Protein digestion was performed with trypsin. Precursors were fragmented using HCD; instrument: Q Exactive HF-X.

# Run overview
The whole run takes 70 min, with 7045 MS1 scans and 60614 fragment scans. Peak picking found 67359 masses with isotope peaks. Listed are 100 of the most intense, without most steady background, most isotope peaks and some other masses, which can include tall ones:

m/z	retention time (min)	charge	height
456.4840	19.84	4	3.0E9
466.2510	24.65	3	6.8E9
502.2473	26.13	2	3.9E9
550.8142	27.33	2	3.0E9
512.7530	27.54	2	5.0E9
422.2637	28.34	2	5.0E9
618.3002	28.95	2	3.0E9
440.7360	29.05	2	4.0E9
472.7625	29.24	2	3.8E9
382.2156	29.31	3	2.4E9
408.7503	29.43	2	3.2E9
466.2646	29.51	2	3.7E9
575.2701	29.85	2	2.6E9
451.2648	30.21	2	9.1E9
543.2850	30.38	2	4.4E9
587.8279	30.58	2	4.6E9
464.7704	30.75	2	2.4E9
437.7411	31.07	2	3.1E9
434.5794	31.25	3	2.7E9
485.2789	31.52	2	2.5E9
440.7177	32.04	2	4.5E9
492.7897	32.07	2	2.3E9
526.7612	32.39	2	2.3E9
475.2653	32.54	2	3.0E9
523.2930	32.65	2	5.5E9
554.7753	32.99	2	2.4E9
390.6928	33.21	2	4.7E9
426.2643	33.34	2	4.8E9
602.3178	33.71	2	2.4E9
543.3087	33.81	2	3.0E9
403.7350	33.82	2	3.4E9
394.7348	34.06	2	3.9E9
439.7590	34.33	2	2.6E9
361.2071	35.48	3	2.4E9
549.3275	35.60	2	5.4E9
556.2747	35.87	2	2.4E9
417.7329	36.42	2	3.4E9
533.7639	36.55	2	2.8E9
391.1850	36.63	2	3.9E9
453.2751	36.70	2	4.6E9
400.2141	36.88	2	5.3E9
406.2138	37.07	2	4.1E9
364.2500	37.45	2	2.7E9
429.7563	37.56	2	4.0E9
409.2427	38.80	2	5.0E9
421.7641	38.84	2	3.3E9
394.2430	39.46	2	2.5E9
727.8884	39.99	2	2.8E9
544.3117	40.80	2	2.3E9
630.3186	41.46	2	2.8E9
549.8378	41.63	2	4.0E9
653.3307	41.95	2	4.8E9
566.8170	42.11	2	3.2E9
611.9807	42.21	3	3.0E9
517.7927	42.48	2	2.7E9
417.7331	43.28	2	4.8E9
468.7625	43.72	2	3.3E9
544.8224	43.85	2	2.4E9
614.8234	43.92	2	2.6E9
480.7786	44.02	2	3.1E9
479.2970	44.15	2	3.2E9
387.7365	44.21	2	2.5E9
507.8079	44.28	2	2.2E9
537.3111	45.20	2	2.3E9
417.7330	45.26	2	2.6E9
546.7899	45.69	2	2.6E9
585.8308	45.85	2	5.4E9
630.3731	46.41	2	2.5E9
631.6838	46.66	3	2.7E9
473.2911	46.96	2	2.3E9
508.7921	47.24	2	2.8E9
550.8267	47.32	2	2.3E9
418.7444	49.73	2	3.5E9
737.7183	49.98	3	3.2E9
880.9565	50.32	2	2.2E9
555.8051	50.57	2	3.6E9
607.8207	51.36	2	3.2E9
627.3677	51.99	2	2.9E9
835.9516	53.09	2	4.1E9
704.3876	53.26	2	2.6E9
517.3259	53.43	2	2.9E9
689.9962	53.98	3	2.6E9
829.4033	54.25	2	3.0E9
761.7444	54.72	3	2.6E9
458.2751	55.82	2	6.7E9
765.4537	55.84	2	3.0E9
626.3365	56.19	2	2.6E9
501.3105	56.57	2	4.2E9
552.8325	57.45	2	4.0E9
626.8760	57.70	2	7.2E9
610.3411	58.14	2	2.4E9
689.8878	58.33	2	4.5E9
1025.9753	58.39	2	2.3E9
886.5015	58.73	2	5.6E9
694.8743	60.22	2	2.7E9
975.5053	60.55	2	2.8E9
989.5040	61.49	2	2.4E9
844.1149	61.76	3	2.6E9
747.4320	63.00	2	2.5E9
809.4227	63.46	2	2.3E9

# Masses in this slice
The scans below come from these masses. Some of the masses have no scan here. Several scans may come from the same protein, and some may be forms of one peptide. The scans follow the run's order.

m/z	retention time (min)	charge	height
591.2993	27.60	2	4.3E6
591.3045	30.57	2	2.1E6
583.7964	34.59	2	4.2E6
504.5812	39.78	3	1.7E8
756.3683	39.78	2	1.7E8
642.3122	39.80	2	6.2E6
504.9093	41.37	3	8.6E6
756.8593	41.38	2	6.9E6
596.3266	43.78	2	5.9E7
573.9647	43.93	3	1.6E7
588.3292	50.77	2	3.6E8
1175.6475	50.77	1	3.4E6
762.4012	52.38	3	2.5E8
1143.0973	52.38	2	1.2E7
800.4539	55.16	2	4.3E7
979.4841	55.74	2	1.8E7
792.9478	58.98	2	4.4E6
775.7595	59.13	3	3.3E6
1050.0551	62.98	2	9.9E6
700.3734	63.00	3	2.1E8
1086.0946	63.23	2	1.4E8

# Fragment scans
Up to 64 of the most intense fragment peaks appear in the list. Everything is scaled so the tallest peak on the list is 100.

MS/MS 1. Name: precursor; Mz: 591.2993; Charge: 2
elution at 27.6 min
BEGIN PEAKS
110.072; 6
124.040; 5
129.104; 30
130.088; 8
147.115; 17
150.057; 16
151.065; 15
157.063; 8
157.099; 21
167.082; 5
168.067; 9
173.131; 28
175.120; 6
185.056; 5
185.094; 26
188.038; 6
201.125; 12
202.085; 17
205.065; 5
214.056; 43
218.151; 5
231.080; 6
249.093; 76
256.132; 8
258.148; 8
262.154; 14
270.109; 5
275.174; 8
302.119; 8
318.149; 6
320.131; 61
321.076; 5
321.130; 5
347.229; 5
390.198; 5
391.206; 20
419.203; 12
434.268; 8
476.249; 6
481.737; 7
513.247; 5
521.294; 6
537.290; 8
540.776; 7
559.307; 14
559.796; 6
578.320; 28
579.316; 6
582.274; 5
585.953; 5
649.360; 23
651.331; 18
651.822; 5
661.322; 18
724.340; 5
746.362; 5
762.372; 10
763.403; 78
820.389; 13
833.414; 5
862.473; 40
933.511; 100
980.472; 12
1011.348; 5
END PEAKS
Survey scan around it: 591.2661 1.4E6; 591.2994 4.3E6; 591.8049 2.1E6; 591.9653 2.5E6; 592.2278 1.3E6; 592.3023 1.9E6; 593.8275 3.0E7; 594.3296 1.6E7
Annotated peaks:
mz,ion
147.115,y1
347.229,y3
434.268,y4
521.294,y5
578.320,y6
649.360,y7
763.403,y8
862.473,y9
933.511,y10
540.776,y11++
249.093,b2
320.131,b3
419.203,b4
129.104,y1-H2O
130.088,y1-NH3
185.094,b2-CH4SO
231.080,b2-H2O
256.132,b3-CH4SO
302.119,b3-H2O
391.206,a4
559.307,parent-CH4SO++
173.131,int(SL-CO)
201.125,int(SL)
318.149,int(M(ox)AV)
First choice: TM(ox)AVNAGSSSLK 90%
From: Acetate kinase (ackA, A0A9Q3SYF9)

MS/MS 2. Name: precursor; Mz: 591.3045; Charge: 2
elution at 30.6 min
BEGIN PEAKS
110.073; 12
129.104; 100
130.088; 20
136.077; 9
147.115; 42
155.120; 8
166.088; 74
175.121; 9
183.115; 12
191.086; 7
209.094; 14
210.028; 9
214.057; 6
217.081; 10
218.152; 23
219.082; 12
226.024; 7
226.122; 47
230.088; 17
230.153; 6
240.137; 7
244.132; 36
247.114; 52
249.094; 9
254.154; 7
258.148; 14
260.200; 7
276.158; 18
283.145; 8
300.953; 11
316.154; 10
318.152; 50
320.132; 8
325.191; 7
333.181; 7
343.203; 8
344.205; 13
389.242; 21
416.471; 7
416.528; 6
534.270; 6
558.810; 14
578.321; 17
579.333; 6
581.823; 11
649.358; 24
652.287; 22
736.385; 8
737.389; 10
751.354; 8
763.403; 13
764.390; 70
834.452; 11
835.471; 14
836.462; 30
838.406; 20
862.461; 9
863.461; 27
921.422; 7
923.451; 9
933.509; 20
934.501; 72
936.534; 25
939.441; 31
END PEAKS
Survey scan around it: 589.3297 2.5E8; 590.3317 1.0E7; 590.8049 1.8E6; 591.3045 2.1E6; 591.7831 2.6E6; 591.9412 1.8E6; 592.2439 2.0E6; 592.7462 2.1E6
Same precursor as scan 1, but 3 min later. Shared peaks include that scan's b2, b3, y1, y6, y7, y8 and y10.
Annotated peaks:
mz,ion
147.115,y1
260.200,y2
578.321,y6
649.358,y7
763.403,y8
933.509,y10
249.094,b2
320.132,b3
129.104,y1-H2O
130.088,y1-NH3
First choice: TM(ox)AVNAGSSSLK 90%
From: Acetate kinase (ackA, A0A9Q3SYF9)
Another precursor seems to contribute: DKTSVGMMDAK, charge 2, m/z 591.78; its peaks: y2 218.152, b2 244.132, y3 333.181, y6 652.287, y7 751.354, y9 939.441

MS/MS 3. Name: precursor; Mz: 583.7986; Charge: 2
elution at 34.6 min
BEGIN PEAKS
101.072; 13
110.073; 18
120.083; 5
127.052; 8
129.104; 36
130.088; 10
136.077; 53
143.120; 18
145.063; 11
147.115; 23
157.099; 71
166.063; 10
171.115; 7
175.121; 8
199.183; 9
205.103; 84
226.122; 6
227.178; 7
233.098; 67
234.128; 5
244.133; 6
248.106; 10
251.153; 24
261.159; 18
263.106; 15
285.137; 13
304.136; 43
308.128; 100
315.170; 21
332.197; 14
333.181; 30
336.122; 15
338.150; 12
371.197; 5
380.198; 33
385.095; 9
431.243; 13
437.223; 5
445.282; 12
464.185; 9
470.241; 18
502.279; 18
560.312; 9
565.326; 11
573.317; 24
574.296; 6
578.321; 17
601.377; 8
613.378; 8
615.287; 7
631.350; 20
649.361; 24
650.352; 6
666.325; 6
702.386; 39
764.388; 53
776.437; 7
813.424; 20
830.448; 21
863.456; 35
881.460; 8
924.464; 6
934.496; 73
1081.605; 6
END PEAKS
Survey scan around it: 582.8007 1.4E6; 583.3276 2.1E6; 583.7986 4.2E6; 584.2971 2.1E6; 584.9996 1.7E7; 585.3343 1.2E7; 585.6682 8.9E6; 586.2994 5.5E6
Relative to scan 1, the neutral mass is about 15.00 Da lighter. The peaks in common include that scan's y1, y6 and y7.
Annotated peaks:
mz,ion
147.115,y1
578.321,y6
649.361,y7
764.388,y8
863.456,y9
934.496,y10
233.098,b2
304.136,b3
129.104,y1-H2O
130.088,y1-NH3
560.312,y6-H2O
631.350,y7-H2O
205.103,a2
First choice: TMAVN(deam)AGSSSLK 99%
From: Acetate kinase (ackA, A0A9Q3SYF9)

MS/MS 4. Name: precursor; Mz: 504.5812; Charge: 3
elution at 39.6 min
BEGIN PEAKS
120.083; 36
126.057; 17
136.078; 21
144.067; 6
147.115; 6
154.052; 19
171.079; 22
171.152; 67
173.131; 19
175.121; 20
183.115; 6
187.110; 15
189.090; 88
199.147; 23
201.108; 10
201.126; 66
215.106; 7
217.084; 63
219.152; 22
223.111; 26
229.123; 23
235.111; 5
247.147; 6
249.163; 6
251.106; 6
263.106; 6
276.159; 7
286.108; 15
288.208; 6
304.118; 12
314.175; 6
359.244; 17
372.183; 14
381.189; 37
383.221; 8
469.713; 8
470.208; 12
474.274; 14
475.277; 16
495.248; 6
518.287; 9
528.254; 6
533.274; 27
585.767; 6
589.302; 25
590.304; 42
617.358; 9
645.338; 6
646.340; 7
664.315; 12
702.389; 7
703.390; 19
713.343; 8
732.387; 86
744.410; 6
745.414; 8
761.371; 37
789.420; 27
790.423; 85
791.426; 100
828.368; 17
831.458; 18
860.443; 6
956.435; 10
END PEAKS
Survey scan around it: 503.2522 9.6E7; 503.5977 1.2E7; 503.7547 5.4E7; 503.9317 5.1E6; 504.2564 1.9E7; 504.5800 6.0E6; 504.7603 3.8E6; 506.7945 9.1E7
Annotated peaks:
mz,ion
175.121,y1
383.221,y3
713.343,y6
828.368,y7
956.435,y8
528.254,y9++
585.767,y10++
229.123,b2
469.713,y8-H2O++
470.208,y8-NH3++
201.126,a2
First choice: DLLDVQDTNDHAR 90%
From: Acetate kinase (ackA, A0A9Q3SYF9)
Another precursor seems to contribute: SESLDDALR, charge 2, m/z 503.25; its peaks: b2 217.084, y2 288.208, b3 304.118, y3 359.244, y4 474.274, y5 589.302, y6 702.389, y7 789.420

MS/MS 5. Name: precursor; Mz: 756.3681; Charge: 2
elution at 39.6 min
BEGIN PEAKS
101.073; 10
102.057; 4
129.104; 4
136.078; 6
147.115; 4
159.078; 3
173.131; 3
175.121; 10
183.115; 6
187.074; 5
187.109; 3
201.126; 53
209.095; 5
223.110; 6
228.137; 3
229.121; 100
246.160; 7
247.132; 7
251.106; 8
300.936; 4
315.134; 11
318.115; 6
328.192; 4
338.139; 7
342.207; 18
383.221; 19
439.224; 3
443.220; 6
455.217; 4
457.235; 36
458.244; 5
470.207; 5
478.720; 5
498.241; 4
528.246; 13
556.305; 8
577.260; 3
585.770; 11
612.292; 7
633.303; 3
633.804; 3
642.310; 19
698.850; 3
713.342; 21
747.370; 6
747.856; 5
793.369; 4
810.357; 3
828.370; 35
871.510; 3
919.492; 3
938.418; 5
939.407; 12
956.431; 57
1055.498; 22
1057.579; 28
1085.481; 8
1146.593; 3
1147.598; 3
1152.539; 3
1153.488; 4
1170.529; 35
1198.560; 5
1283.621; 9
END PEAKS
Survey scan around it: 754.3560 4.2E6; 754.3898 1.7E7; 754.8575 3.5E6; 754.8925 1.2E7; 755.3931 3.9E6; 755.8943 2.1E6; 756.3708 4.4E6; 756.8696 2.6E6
Same neutral mass as scan 4, at another charge and at about the same time. Shared peaks include scan 4's b2, y1, y3, y6, y7, y8 and y10++.
Annotated peaks:
mz,ion
175.121,y1
246.160,y2
383.221,y3
612.292,y5
713.342,y6
828.370,y7
956.431,y8
478.720,y8++
1055.498,y9
1170.529,y10
585.770,y10++
1283.621,y11
642.310,y11++
698.850,y12++
229.121,b2
342.207,b3
457.235,b4
556.305,b5
810.357,y7-H2O
938.418,y8-H2O
939.407,y8-NH3
470.207,y8-NH3++
577.260,y10-NH3++
633.303,y11-H2O++
439.224,b4-H2O
201.126,a2
747.856,parent-NH3++
228.137,int(VQ)
328.192,int(LDV)
101.073,imm. Q
633.804,y11-H2O++ M+1
First choice: DLLDVQDTNDHAR 99%
From: Acetate kinase (ackA, A0A9Q3SYF9)
Another precursor seems to contribute: DAQIEYSDDDITK, charge 2, m/z 756.85; its peaks: y1 147.115, b2 187.074, b3 315.134, y7 793.369, y9 1085.481, y10 1198.560

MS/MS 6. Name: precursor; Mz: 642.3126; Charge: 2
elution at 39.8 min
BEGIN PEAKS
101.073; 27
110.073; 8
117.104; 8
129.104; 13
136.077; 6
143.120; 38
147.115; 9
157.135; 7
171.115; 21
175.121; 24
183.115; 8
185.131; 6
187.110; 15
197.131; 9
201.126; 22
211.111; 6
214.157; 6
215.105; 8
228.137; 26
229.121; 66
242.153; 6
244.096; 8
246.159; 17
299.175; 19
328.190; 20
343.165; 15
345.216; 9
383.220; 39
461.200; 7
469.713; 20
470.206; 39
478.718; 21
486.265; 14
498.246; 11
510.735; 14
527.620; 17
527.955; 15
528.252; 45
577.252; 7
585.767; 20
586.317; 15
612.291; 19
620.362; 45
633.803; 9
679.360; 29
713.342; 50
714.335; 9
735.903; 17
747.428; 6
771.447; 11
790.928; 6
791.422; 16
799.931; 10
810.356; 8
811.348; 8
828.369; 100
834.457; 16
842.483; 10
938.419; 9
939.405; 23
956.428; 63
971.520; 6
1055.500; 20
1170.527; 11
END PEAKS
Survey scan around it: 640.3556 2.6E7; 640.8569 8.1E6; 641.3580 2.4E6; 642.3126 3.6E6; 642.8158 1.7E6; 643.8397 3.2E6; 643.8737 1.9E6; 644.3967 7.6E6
Relative to scan 5, this peptide measures about 228.11 Da lighter. The two peak together, so the shorter may have broken off the longer in the ion source. The peaks in common include scan 5's y5, y6, y7, y8, y8++, y9, y10 and y10++. Shifted by that mass, divided by the ion's charge: that scan's b4 to 229.121 (b2 here), b5 to 328.190 (b3 here), y11++ to 528.252 (y9++ here).
Annotated peaks:
mz,ion
175.121,y1
246.159,y2
383.220,y3
498.246,y4
612.291,y5
713.342,y6
828.369,y7
956.428,y8
478.718,y8++
1055.500,y9
528.252,y9++
1170.527,y10
585.767,y10++
229.121,b2
328.190,b3
810.356,y7-H2O
811.348,y7-NH3
938.419,y8-H2O
939.405,y8-NH3
469.713,y8-H2O++
470.206,y8-NH3++
577.252,y10-NH3++
211.111,b2-H2O
201.126,a2
633.803,parent-NH3++
187.110,int(DV-CO)
215.105,int(DV)
228.137,int(VQ)
244.096,int(QD)
343.165,int(DVQ)
101.073,imm. Q
110.073,imm. H
First choice: LDVQDTNDHAR 99%
From: Acetate kinase (ackA, A0A9Q3SYF9)

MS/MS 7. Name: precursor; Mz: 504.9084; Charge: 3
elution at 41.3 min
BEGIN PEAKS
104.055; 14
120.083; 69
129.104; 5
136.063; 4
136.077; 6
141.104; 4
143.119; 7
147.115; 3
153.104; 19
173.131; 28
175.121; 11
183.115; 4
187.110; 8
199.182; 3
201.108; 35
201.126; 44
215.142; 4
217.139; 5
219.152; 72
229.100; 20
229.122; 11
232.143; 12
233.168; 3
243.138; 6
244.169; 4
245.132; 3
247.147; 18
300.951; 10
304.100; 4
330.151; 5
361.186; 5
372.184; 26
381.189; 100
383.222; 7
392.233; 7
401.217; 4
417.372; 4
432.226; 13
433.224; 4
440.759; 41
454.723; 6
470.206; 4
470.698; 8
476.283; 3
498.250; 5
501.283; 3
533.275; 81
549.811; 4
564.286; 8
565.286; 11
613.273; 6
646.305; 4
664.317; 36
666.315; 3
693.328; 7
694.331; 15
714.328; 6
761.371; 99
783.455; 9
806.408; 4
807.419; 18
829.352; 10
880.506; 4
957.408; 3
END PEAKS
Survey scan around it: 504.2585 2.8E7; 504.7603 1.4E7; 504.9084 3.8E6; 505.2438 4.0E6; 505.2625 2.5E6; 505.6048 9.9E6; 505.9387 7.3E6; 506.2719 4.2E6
Compared with scan 4, the neutral mass is about 0.98 Da heavier. Shared peaks include that scan's b2, y1 and y3. Shifted by that mass: that scan's y6 to 714.328, y7 to 829.352, y8 to 957.408.
Annotated peaks:
mz,ion
175.121,y1
383.222,y3
498.250,y4
613.273,y5
714.328,y6
829.352,y7
957.408,y8
229.122,b2
470.206,y8-H2O++
470.698,y8-NH3++
201.126,a2
First choice: DLLDVQDTN(deam)DHAR 90%
From: Acetate kinase (ackA, A0A9Q3SYF9)

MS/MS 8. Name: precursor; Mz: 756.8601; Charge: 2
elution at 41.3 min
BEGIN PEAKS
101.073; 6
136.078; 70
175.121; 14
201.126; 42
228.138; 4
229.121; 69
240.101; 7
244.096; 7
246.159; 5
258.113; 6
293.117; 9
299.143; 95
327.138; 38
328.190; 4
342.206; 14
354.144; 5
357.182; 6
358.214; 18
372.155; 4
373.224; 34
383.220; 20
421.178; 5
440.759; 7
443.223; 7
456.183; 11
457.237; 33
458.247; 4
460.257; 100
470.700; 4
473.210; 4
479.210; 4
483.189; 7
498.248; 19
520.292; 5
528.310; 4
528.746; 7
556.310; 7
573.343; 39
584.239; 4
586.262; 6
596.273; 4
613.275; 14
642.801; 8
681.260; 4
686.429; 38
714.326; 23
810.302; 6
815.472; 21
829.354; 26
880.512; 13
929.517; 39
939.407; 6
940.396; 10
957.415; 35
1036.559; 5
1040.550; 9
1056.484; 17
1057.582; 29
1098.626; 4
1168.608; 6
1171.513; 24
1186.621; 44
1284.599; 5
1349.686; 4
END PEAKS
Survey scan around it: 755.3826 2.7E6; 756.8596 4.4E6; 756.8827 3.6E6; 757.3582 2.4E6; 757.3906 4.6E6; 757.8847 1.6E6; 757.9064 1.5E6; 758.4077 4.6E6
The same neutral mass as scan 7, at another charge and at about the same time. Shared peaks include scan 7's b2, y1, y3, y4, y5, y6, y7 and y8.
Annotated peaks:
mz,ion
175.121,y1
246.159,y2
383.220,y3
498.248,y4
613.275,y5
714.326,y6
829.354,y7
957.415,y8
479.210,y8++
1056.484,y9
528.746,y9++
1171.513,y10
586.262,y10++
1284.599,y11
642.801,y11++
229.121,b2
342.206,b3
457.237,b4
556.310,b5
939.407,y8-H2O
940.396,y8-NH3
470.700,y8-NH3++
201.126,a2
528.310,a5
328.190,int(LDV)
101.073,imm. Q
First choice: DLLDVQDTN(deam)DHAR 99%
From: Acetate kinase (ackA, A0A9Q3SYF9)

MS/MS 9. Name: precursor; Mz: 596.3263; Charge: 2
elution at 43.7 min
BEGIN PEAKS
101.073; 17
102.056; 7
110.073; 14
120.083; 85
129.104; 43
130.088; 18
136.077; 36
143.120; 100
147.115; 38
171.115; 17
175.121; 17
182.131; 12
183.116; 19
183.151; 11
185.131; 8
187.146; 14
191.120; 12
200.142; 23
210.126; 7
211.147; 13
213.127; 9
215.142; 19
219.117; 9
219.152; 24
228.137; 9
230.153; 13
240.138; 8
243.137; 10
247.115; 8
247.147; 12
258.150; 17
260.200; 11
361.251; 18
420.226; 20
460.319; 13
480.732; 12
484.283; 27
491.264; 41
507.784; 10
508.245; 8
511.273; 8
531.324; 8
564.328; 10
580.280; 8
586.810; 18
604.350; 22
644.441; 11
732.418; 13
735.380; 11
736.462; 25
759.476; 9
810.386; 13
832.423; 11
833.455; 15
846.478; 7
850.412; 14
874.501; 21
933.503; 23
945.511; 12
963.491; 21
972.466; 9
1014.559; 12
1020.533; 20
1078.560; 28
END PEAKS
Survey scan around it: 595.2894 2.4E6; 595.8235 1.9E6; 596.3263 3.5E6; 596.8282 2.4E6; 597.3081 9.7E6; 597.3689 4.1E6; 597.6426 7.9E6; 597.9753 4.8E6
Annotated peaks:
mz,ion
147.115,y1
260.200,y2
361.251,y3
460.319,y4
644.441,y6
759.476,y7
874.501,y8
511.273,y9++
1078.560,y10
171.115,b2
129.104,y1-H2O
130.088,y1-NH3
1014.559,y10-CH4SO
143.120,a2
564.328,parent-CH4SO++
First choice: IGM(ox)DDAIVTIK 99%
From: Acetate kinase (ackA, A0A9Q3SYF9)

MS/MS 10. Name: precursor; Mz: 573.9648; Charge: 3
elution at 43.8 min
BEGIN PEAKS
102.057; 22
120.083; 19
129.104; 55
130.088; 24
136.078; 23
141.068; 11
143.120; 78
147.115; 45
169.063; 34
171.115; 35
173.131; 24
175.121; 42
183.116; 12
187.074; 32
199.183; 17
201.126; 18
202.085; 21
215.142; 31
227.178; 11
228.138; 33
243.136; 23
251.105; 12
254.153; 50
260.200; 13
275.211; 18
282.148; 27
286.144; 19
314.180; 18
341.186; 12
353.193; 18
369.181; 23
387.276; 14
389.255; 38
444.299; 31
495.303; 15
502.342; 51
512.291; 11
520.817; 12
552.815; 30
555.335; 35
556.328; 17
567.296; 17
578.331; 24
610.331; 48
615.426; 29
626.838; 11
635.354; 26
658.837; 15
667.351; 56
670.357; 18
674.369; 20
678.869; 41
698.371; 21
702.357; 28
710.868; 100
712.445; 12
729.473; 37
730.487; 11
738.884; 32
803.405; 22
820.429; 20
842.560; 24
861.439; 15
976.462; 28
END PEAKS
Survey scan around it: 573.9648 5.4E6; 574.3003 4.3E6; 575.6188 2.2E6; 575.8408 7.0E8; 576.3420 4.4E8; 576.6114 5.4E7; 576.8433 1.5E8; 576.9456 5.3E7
Annotated peaks:
mz,ion
147.115,y1
275.211,y2
389.255,y3
502.342,y4
615.426,y5
729.473,y6
842.560,y7
495.303,y8++
552.815,y9++
610.331,y10++
667.351,y11++
710.868,y12++
187.074,b2
129.104,y1-H2O
130.088,y1-NH3
712.445,y6-NH3
520.817,y9-CH4SO++
578.331,y10-CH4SO++
635.354,y11-CH4SO++
658.837,y11-NH3++
678.869,y12-CH4SO++
702.357,y12-NH3++
169.063,b2-H2O
282.148,b3-H2O
369.181,b4-H2O
102.057,a1
143.120,int(GL-CO)
171.115,int(GL)
173.131,int(LS-CO)
183.116,int(LS-H2O)
199.183,int(IL-CO)
201.126,int(LS)
202.085,int(SN)
227.178,int(IL)
228.138,int(LN)
First choice: EGLSNDDM(ox)LNILNKK 99%
From: Acetate kinase (ackA, A0A9Q3SYF9)

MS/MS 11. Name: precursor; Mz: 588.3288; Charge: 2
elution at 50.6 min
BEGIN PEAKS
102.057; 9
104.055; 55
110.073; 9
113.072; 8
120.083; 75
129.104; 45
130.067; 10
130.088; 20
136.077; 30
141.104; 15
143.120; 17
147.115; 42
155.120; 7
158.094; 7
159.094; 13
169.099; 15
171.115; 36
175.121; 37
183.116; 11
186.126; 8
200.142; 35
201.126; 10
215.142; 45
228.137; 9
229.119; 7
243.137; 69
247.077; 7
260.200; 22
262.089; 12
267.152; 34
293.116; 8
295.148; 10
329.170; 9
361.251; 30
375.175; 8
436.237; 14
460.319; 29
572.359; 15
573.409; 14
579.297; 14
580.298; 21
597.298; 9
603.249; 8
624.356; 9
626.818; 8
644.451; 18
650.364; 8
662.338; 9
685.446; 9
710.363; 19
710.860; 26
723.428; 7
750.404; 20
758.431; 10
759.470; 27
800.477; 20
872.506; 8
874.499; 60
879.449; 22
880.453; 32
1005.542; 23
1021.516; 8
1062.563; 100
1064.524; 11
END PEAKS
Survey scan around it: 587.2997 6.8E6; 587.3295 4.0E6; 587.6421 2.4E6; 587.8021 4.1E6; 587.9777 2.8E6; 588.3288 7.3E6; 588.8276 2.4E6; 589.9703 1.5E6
Against scan 9, the neutral mass is about 15.99 Da lighter. Shared peaks include that scan's b2, y1, y2, y3, y4, y7 and y8. Shifted by that mass: that scan's y10 to 1062.563.
Annotated peaks:
mz,ion
147.115,y1
260.200,y2
361.251,y3
460.319,y4
573.409,y5
759.470,y7
874.499,y8
1005.542,y9
1062.563,y10
171.115,b2
603.249,b6
129.104,y1-H2O
130.088,y1-NH3
143.120,a2
104.055,imm. M
First choice: IGMDDAIVTIK 99%
From: Acetate kinase (ackA, A0A9Q3SYF9)

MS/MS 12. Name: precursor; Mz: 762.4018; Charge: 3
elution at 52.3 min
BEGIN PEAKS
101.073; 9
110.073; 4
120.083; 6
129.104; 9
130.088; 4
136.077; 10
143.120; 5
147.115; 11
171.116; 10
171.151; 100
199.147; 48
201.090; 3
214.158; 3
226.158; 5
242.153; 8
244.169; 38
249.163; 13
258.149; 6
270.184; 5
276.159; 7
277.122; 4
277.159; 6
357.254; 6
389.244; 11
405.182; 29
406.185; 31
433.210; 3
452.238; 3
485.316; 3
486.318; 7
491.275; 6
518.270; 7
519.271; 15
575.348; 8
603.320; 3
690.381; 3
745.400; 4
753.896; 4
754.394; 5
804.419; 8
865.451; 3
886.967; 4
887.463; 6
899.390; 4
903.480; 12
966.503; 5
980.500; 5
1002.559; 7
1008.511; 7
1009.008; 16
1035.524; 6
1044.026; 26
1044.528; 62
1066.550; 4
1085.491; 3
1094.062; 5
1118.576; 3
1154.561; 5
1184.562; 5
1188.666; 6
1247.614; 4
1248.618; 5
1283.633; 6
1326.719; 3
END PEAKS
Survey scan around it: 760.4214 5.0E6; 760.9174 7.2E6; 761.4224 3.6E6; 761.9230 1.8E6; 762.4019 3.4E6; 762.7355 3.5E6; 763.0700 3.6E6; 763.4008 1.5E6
Annotated peaks:
mz,ion
147.115,y1
276.159,y2
389.244,y3
575.348,y5
690.381,y6
804.419,y7
1002.559,y9
1188.666,y11
886.967,y15++
1008.511,y18++
1044.026,y19++
199.147,b2
270.184,b3
1184.562,b11
1283.633,b12
129.104,y1-H2O
130.088,y1-NH3
258.149,y2-H2O
171.151,a2
143.120,int(VA-CO)
171.116,int(VA)
110.073,imm. H
120.083,imm. F
887.463,y15++ M+1
1009.008,y18++ M+1
1044.528,y19++ M+1
First choice: VVAGGEWFNHSVVVNDSVLEK 99%
From: Acetate kinase (ackA, A0A9Q3SYF9)

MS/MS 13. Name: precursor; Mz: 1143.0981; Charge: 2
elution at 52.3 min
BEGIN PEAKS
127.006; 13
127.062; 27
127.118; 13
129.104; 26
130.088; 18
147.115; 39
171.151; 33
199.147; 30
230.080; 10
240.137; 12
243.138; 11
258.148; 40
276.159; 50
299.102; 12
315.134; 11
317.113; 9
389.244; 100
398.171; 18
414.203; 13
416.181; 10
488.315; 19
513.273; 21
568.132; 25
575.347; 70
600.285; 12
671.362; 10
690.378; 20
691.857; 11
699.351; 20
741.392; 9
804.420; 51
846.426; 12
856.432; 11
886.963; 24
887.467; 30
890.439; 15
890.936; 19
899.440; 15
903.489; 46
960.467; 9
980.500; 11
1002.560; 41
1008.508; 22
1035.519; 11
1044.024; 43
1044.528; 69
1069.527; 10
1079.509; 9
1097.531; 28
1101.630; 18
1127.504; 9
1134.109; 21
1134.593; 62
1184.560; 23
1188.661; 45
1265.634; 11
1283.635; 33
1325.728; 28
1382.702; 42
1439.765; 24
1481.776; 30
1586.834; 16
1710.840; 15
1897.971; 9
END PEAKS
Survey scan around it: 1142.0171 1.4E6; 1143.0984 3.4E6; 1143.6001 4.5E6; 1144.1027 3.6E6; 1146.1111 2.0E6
The same neutral mass as scan 12, at another charge and at about the same time. The peaks in common include scan 12's y5, y6, y7, y9, y11, y15++, y18++ and y19++.
Annotated peaks:
mz,ion
147.115,y1
276.159,y2
389.244,y3
488.315,y4
575.347,y5
690.378,y6
804.420,y7
903.489,y8
1002.560,y9
1101.630,y10
1188.661,y11
1325.728,y12
1439.765,y13
1586.834,y14
886.963,y15++
1008.508,y18++
1044.024,y19++
199.147,b2
513.273,b6
699.351,b7
846.426,b8
960.467,b9
1097.531,b10
1184.560,b11
1283.635,b12
1382.702,b13
691.857,b13++
1481.776,b14
741.392,b14++
1710.840,b16
899.440,b17++
129.104,y1-H2O
130.088,y1-NH3
258.148,y2-H2O
1035.519,y19-NH3++
1265.634,b12-H2O
890.439,b17-H2O++
890.936,b17-NH3++
171.151,a2
671.362,a7
1134.593,parent-NH3++
230.080,int(ND)
243.138,int(LE)
299.102,int(NDS-H2O)
315.134,int(AGGE)
317.113,int(NDS)
416.181,int(VNDS)
887.467,y15++ M+1
1044.528,y19++ M+1
First choice: VVAGGEWFNHSVVVNDSVLEK 99%
From: Acetate kinase (ackA, A0A9Q3SYF9)

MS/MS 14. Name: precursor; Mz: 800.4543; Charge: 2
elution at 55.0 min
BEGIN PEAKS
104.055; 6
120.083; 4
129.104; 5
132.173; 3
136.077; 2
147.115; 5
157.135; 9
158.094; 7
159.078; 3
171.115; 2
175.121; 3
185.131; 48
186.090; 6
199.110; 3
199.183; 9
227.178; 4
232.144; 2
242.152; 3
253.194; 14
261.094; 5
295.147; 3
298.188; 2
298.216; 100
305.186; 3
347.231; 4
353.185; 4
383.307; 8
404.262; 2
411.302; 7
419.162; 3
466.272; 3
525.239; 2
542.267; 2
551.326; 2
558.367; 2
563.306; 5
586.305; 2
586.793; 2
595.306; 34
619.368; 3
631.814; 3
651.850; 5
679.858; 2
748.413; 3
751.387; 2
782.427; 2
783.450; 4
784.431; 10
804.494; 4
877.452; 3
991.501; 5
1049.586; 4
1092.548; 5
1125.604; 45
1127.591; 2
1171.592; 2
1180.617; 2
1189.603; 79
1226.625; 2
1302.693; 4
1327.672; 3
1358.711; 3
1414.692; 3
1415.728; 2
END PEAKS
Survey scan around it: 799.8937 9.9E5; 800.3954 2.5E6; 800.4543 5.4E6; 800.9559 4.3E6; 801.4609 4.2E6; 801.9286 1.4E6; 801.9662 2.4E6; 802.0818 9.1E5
Annotated peaks:
mz,ion
175.121,y1
619.368,y5
748.413,y6
877.452,y7
991.501,y8
1092.548,y9
1189.603,y10
595.306,y10++
1302.693,y11
651.850,y11++
185.131,b2
298.216,b3
411.302,b4
158.094,y1-NH3
1125.604,y10-CH4SO
1171.592,y10-H2O
563.306,y10-CH4SO++
586.305,y10-H2O++
586.793,y10-NH3++
157.135,a2
383.307,a4
171.115,int(PT-CO)
199.110,int(PT)
199.183,int(LL-CO)
227.178,int(LL)
104.055,imm. M
First choice: ALLIPTNEELM(ox)IAR 99%
From: Acetate kinase (ackA, A0A9Q3SYF9)
Another precursor seems to contribute: NASTDDANFLFVGTK, charge 2, m/z 800.40; its peaks: y1 147.115, b2 186.090, y3 305.186, y5 551.326, y11 1226.625, y12 1327.672

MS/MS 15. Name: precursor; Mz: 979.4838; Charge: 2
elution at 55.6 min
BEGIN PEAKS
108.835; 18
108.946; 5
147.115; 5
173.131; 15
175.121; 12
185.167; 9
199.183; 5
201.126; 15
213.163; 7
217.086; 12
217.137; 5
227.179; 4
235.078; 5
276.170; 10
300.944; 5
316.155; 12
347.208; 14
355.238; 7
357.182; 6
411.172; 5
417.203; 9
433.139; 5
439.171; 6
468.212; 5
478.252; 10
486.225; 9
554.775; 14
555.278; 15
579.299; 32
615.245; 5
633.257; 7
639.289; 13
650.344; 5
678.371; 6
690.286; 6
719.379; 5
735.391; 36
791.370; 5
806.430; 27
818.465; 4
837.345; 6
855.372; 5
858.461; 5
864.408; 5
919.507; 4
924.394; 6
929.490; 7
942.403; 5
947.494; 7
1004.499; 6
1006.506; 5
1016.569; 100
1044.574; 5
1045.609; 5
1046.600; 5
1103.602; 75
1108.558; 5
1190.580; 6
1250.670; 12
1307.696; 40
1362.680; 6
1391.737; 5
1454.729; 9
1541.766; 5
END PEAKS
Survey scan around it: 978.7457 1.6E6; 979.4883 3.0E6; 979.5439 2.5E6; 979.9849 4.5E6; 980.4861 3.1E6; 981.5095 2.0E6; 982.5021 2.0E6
Annotated peaks:
mz,ion
175.121,y1
276.170,y2
347.208,y3
478.252,y4
579.299,y5
678.371,y6
735.391,y7
806.430,y8
919.507,y9
1016.569,y10
1103.602,y11
1250.670,y12
1307.696,y13
1454.729,y14
1541.766,y15
201.126,b2
316.155,b3
417.203,b4
855.372,b8
942.403,b9
486.225,b5-H2O
633.257,b6-H2O
690.286,b7-H2O
791.370,b8-CH4SO
924.394,b9-H2O
173.131,a2
217.086,int(DT)
235.078,int(SM(ox))
439.171,int(SM(ox)GF)
First choice: SLDTSM(ox)GFSPLAGVTMATR 99%
From: Acetate kinase (ackA, A0A9Q3SYF9)

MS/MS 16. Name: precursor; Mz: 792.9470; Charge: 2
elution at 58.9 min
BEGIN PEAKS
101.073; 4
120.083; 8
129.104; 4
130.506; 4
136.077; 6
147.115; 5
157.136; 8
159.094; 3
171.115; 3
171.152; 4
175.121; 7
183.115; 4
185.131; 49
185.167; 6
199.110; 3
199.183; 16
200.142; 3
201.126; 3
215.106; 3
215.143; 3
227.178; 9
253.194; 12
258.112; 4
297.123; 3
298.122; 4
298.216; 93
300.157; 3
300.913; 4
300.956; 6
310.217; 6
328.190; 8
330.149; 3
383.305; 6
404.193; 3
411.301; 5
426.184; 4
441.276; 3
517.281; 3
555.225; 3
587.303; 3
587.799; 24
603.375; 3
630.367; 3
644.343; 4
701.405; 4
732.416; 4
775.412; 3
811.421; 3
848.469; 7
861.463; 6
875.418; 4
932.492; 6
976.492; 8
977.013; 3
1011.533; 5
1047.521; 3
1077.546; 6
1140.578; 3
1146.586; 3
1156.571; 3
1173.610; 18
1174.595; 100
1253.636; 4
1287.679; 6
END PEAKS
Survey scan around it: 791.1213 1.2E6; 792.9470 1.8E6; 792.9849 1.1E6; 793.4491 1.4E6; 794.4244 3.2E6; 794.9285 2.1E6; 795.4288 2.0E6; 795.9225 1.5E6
Against scan 14, the neutral mass is about 15.01 Da lighter. Recurring here: that scan's b2, b3, b4 and y1. Shifted by that mass, divided by the ion's charge: that scan's y8 to 976.492, y9 to 1077.546, y10 to 1174.595, y10++ to 587.799, y11 to 1287.679.
Annotated peaks:
mz,ion
175.121,y1
603.375,y5
732.416,y6
861.463,y7
976.492,y8
1077.546,y9
1174.595,y10
587.799,y10++
1287.679,y11
644.343,y11++
185.131,b2
298.216,b3
411.301,b4
1156.571,y10-H2O
157.136,a2
383.305,a4
171.115,int(PT-CO)
199.110,int(PT)
199.183,int(LL-CO)
227.178,int(LL)
First choice: ALLIPTN(deam)EELMIAR 99%
From: Acetate kinase (ackA, A0A9Q3SYF9)

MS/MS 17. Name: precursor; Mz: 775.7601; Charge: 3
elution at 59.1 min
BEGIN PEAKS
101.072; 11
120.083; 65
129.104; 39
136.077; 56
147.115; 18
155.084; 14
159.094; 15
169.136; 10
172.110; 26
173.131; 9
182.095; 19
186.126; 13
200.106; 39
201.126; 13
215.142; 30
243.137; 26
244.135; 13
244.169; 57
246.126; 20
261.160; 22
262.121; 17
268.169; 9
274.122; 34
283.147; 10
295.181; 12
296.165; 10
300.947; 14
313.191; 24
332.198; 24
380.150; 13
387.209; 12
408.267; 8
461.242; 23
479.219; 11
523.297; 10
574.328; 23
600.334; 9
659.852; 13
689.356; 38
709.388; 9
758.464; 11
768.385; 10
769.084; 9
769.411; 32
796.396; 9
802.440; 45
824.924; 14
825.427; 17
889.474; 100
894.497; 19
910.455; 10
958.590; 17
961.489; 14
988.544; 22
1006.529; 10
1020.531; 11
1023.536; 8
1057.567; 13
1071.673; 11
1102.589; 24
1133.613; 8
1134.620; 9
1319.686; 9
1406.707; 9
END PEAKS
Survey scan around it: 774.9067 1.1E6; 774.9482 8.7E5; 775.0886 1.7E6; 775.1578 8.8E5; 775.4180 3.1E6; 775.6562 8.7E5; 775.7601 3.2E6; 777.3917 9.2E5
Annotated peaks:
mz,ion
147.115,y1
261.160,y2
332.198,y3
461.242,y4
574.328,y5
689.356,y6
802.440,y7
889.474,y8
988.544,y9
1102.589,y10
200.106,b2
313.191,b3
129.104,y1-H2O
244.135,y2-NH3
182.095,b2-H2O
295.181,b3-H2O
296.165,b3-NH3
408.267,b4-H2O
523.297,b5-H2O
894.497,b8-NH3
1057.567,b9-NH3
659.852,b11-NH3++
709.388,b12-NH3++
1023.536,b18-NH3++
101.072,a1
172.110,a2
769.084,parent-H2O+++
769.411,parent-NH3+++
173.131,int(SL-CO)
201.126,int(SL)
215.142,int(LE-CO)
243.137,int(LE)
262.121,int(FN)
120.083,imm. F
136.077,imm. Y
First choice: QAIIDKLEYFNVSLDIEANK isolated at M+2 98%
From: Acetate kinase (ackA, A0A9Q3SYF9)

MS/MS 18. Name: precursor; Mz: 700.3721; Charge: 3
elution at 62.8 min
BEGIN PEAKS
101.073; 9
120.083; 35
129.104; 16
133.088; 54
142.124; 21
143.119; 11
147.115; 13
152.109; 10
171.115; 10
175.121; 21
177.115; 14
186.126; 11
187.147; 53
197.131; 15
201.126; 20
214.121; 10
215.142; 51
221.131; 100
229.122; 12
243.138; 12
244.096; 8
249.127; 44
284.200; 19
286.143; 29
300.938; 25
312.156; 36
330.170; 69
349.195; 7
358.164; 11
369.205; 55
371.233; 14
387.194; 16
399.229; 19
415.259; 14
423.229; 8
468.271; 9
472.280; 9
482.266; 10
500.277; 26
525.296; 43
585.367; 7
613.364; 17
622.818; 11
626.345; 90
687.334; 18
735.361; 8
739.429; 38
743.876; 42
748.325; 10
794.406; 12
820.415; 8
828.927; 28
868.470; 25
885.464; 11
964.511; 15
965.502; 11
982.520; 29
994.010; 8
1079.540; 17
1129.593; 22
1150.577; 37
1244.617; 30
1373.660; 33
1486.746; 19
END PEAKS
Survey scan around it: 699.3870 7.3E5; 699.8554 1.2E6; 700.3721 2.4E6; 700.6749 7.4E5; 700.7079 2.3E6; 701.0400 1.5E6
Annotated peaks:
mz,ion
175.121,y1
369.205,y3
468.271,y4
525.296,y5
626.345,y6
739.429,y7
868.470,y8
982.520,y9
1129.593,y10
1244.617,y11
622.818,y11++
1373.660,y12
687.334,y12++
1486.746,y13
743.876,y13++
828.927,y15++
215.142,b2
330.170,b3
500.277,b5
613.364,b6
964.511,y9-H2O
735.361,y13-NH3++
820.415,y15-NH3++
197.131,b2-H2O
312.156,b3-H2O
482.266,b5-H2O
187.147,a2
472.280,a5
585.367,a6
143.119,int(LG-CO)
171.115,int(LG)
201.126,int(DL-CO)
214.121,int(GVG)
229.122,int(DL)
243.138,int(IE)
244.096,int(NE)
284.200,int(LGI)
286.143,int(DLG)
358.164,int(IED)
371.233,int(ITGV)
387.194,int(TDLG)
399.229,int(DLGI)
120.083,imm. F
First choice: LTDLGIIEDFNEITGVGHR 99%
From: Acetate kinase (ackA, A0A9Q3SYF9)
Another precursor seems to contribute: TFADGLEELFEK, charge 2, m/z 699.85; its peaks: y1 147.115, b2 249.127, y3 423.229, y6 794.406, y9 1079.540, y10 1150.577

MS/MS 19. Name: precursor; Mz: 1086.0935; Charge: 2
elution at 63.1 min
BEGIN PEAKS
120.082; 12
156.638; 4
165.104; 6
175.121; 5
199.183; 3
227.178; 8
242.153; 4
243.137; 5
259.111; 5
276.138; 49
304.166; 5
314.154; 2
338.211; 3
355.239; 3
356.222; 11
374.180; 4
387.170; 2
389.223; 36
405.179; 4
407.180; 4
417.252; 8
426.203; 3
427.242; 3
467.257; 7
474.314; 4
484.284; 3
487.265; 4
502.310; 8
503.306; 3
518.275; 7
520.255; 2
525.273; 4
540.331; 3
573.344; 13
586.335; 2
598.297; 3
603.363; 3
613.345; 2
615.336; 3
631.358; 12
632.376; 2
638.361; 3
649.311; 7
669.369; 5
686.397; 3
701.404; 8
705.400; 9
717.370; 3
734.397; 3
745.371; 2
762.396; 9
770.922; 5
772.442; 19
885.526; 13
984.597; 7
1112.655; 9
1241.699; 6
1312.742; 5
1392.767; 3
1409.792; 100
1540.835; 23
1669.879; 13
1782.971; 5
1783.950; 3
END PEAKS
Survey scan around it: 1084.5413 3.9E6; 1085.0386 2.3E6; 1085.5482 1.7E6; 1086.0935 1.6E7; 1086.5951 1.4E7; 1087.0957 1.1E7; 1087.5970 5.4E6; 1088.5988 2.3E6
Annotated peaks:
mz,ion
175.121,y1
304.166,y2
417.252,y3
573.344,y5
701.404,y6
772.442,y7
885.526,y8
984.597,y9
1112.655,y10
1241.699,y11
1312.742,y12
1409.792,y13
705.400,y13++
1540.835,y14
770.922,y14++
1669.879,y15
1782.971,y16
276.138,b2
389.223,b3
502.310,b4
631.358,b5
762.396,b6
484.284,y9-NH3++
1392.767,y13-NH3
259.111,b2-NH3
613.345,b5-H2O
745.371,b6-NH3
474.314,a4
603.363,a5
734.397,a6
199.183,int(LL-CO)
227.178,int(LL)
242.153,int(QL)
243.137,int(LE)
338.211,int(LLE-H2O)
355.239,int(QLL)
356.222,int(LLE)
374.180,int(LEM)
426.203,int(PAEQ)
487.265,int(LLEM)
525.273,int(PAEQV)
638.361,int(PAEQVI)
120.082,imm. F
First choice: FQLLEMPAEQVIAQGVIER 99%
From: Acetate kinase (ackA, A0A9Q3SYF9)

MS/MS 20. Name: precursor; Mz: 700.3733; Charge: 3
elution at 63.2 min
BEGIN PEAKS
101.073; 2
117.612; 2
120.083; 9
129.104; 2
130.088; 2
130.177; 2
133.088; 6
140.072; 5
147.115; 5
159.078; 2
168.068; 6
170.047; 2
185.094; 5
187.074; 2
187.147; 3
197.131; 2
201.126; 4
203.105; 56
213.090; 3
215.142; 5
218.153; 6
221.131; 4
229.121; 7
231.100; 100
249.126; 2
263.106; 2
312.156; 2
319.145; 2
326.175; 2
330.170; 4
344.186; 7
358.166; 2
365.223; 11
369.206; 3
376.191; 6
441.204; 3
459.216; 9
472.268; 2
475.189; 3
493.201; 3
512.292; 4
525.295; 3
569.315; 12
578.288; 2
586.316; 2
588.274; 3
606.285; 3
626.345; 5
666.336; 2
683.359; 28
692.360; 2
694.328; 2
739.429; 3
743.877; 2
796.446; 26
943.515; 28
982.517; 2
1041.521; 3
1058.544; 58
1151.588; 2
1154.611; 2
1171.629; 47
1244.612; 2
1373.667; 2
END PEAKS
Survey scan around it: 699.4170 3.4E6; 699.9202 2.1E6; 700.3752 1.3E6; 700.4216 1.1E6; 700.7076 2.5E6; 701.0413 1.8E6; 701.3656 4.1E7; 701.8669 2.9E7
Same precursor as scan 18 and at about the same time. The peaks in common include that scan's y3, y5, y6, y7, y9, y11, y12 and y13++.
Annotated peaks:
mz,ion
369.206,y3
525.295,y5
626.345,y6
739.429,y7
982.517,y9
1244.612,y11
1373.667,y12
743.877,y13++
215.142,b2
330.170,b3
197.131,b2-H2O
312.156,b3-H2O
187.147,a2
120.083,imm. F
First choice: LTDLGIIEDFNEITGVGHR 90%
From: Acetate kinase (ackA, A0A9Q3SYF9)
Another precursor seems to contribute: TEIDFLNGFFAK, charge 2, m/z 701.37; its peaks: y1 147.115, y2 218.153, b2 231.100, b3 344.186, y3 365.223, b4 459.216, y4 512.292, y5 569.315, b5 606.285, y6 683.359, y7 796.446, y8 943.515, y9 1058.544, y10 1171.629

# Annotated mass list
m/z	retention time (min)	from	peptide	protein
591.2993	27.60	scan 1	TM(ox)AVNAGSSSLK	ackA
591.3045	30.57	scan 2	TM(ox)AVNAGSSSLK	ackA
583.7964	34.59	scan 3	TMAVN(deam)AGSSSLK	ackA
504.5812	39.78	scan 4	DLLDVQDTNDHAR	ackA
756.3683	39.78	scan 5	DLLDVQDTNDHAR	ackA
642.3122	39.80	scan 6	LDVQDTNDHAR	ackA
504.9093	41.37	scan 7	DLLDVQDTN(deam)DHAR	ackA
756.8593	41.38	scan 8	DLLDVQDTN(deam)DHAR	ackA
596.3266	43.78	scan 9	IGM(ox)DDAIVTIK	ackA
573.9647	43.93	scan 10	EGLSNDDM(ox)LNILNKK	ackA
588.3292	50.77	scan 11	IGMDDAIVTIK	ackA
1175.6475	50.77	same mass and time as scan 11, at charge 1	IGMDDAIVTIK	ackA
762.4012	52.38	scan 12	VVAGGEWFNHSVVVNDSVLEK	ackA
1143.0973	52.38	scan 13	VVAGGEWFNHSVVVNDSVLEK	ackA
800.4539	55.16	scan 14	ALLIPTNEELM(ox)IAR	ackA
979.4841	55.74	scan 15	SLDTSM(ox)GFSPLAGVTMATR	ackA
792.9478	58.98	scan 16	ALLIPTN(deam)EELMIAR	ackA
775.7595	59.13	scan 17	QAIIDKLEYFNVSLDIEANK isolated at M+2	ackA
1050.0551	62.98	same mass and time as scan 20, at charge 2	LTDLGIIEDFNEITGVGHR	ackA
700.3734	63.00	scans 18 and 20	LTDLGIIEDFNEITGVGHR	ackA
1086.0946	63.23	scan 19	FQLLEMPAEQVIAQGVIER	ackA

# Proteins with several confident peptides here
- Scans 1, 2, 3, 4, 5, 6, 7, 8, 9, 10, 11, 12, 13, 14, 15, 16, 17, 18, 19 and 20: 11 peptides of Acetate kinase (ackA, A0A9Q3SYF9). These scans cover residues 4-45, 94-133, 244-262, 278-292, 307-319, 361-380 and 397-410 of its 416 residues.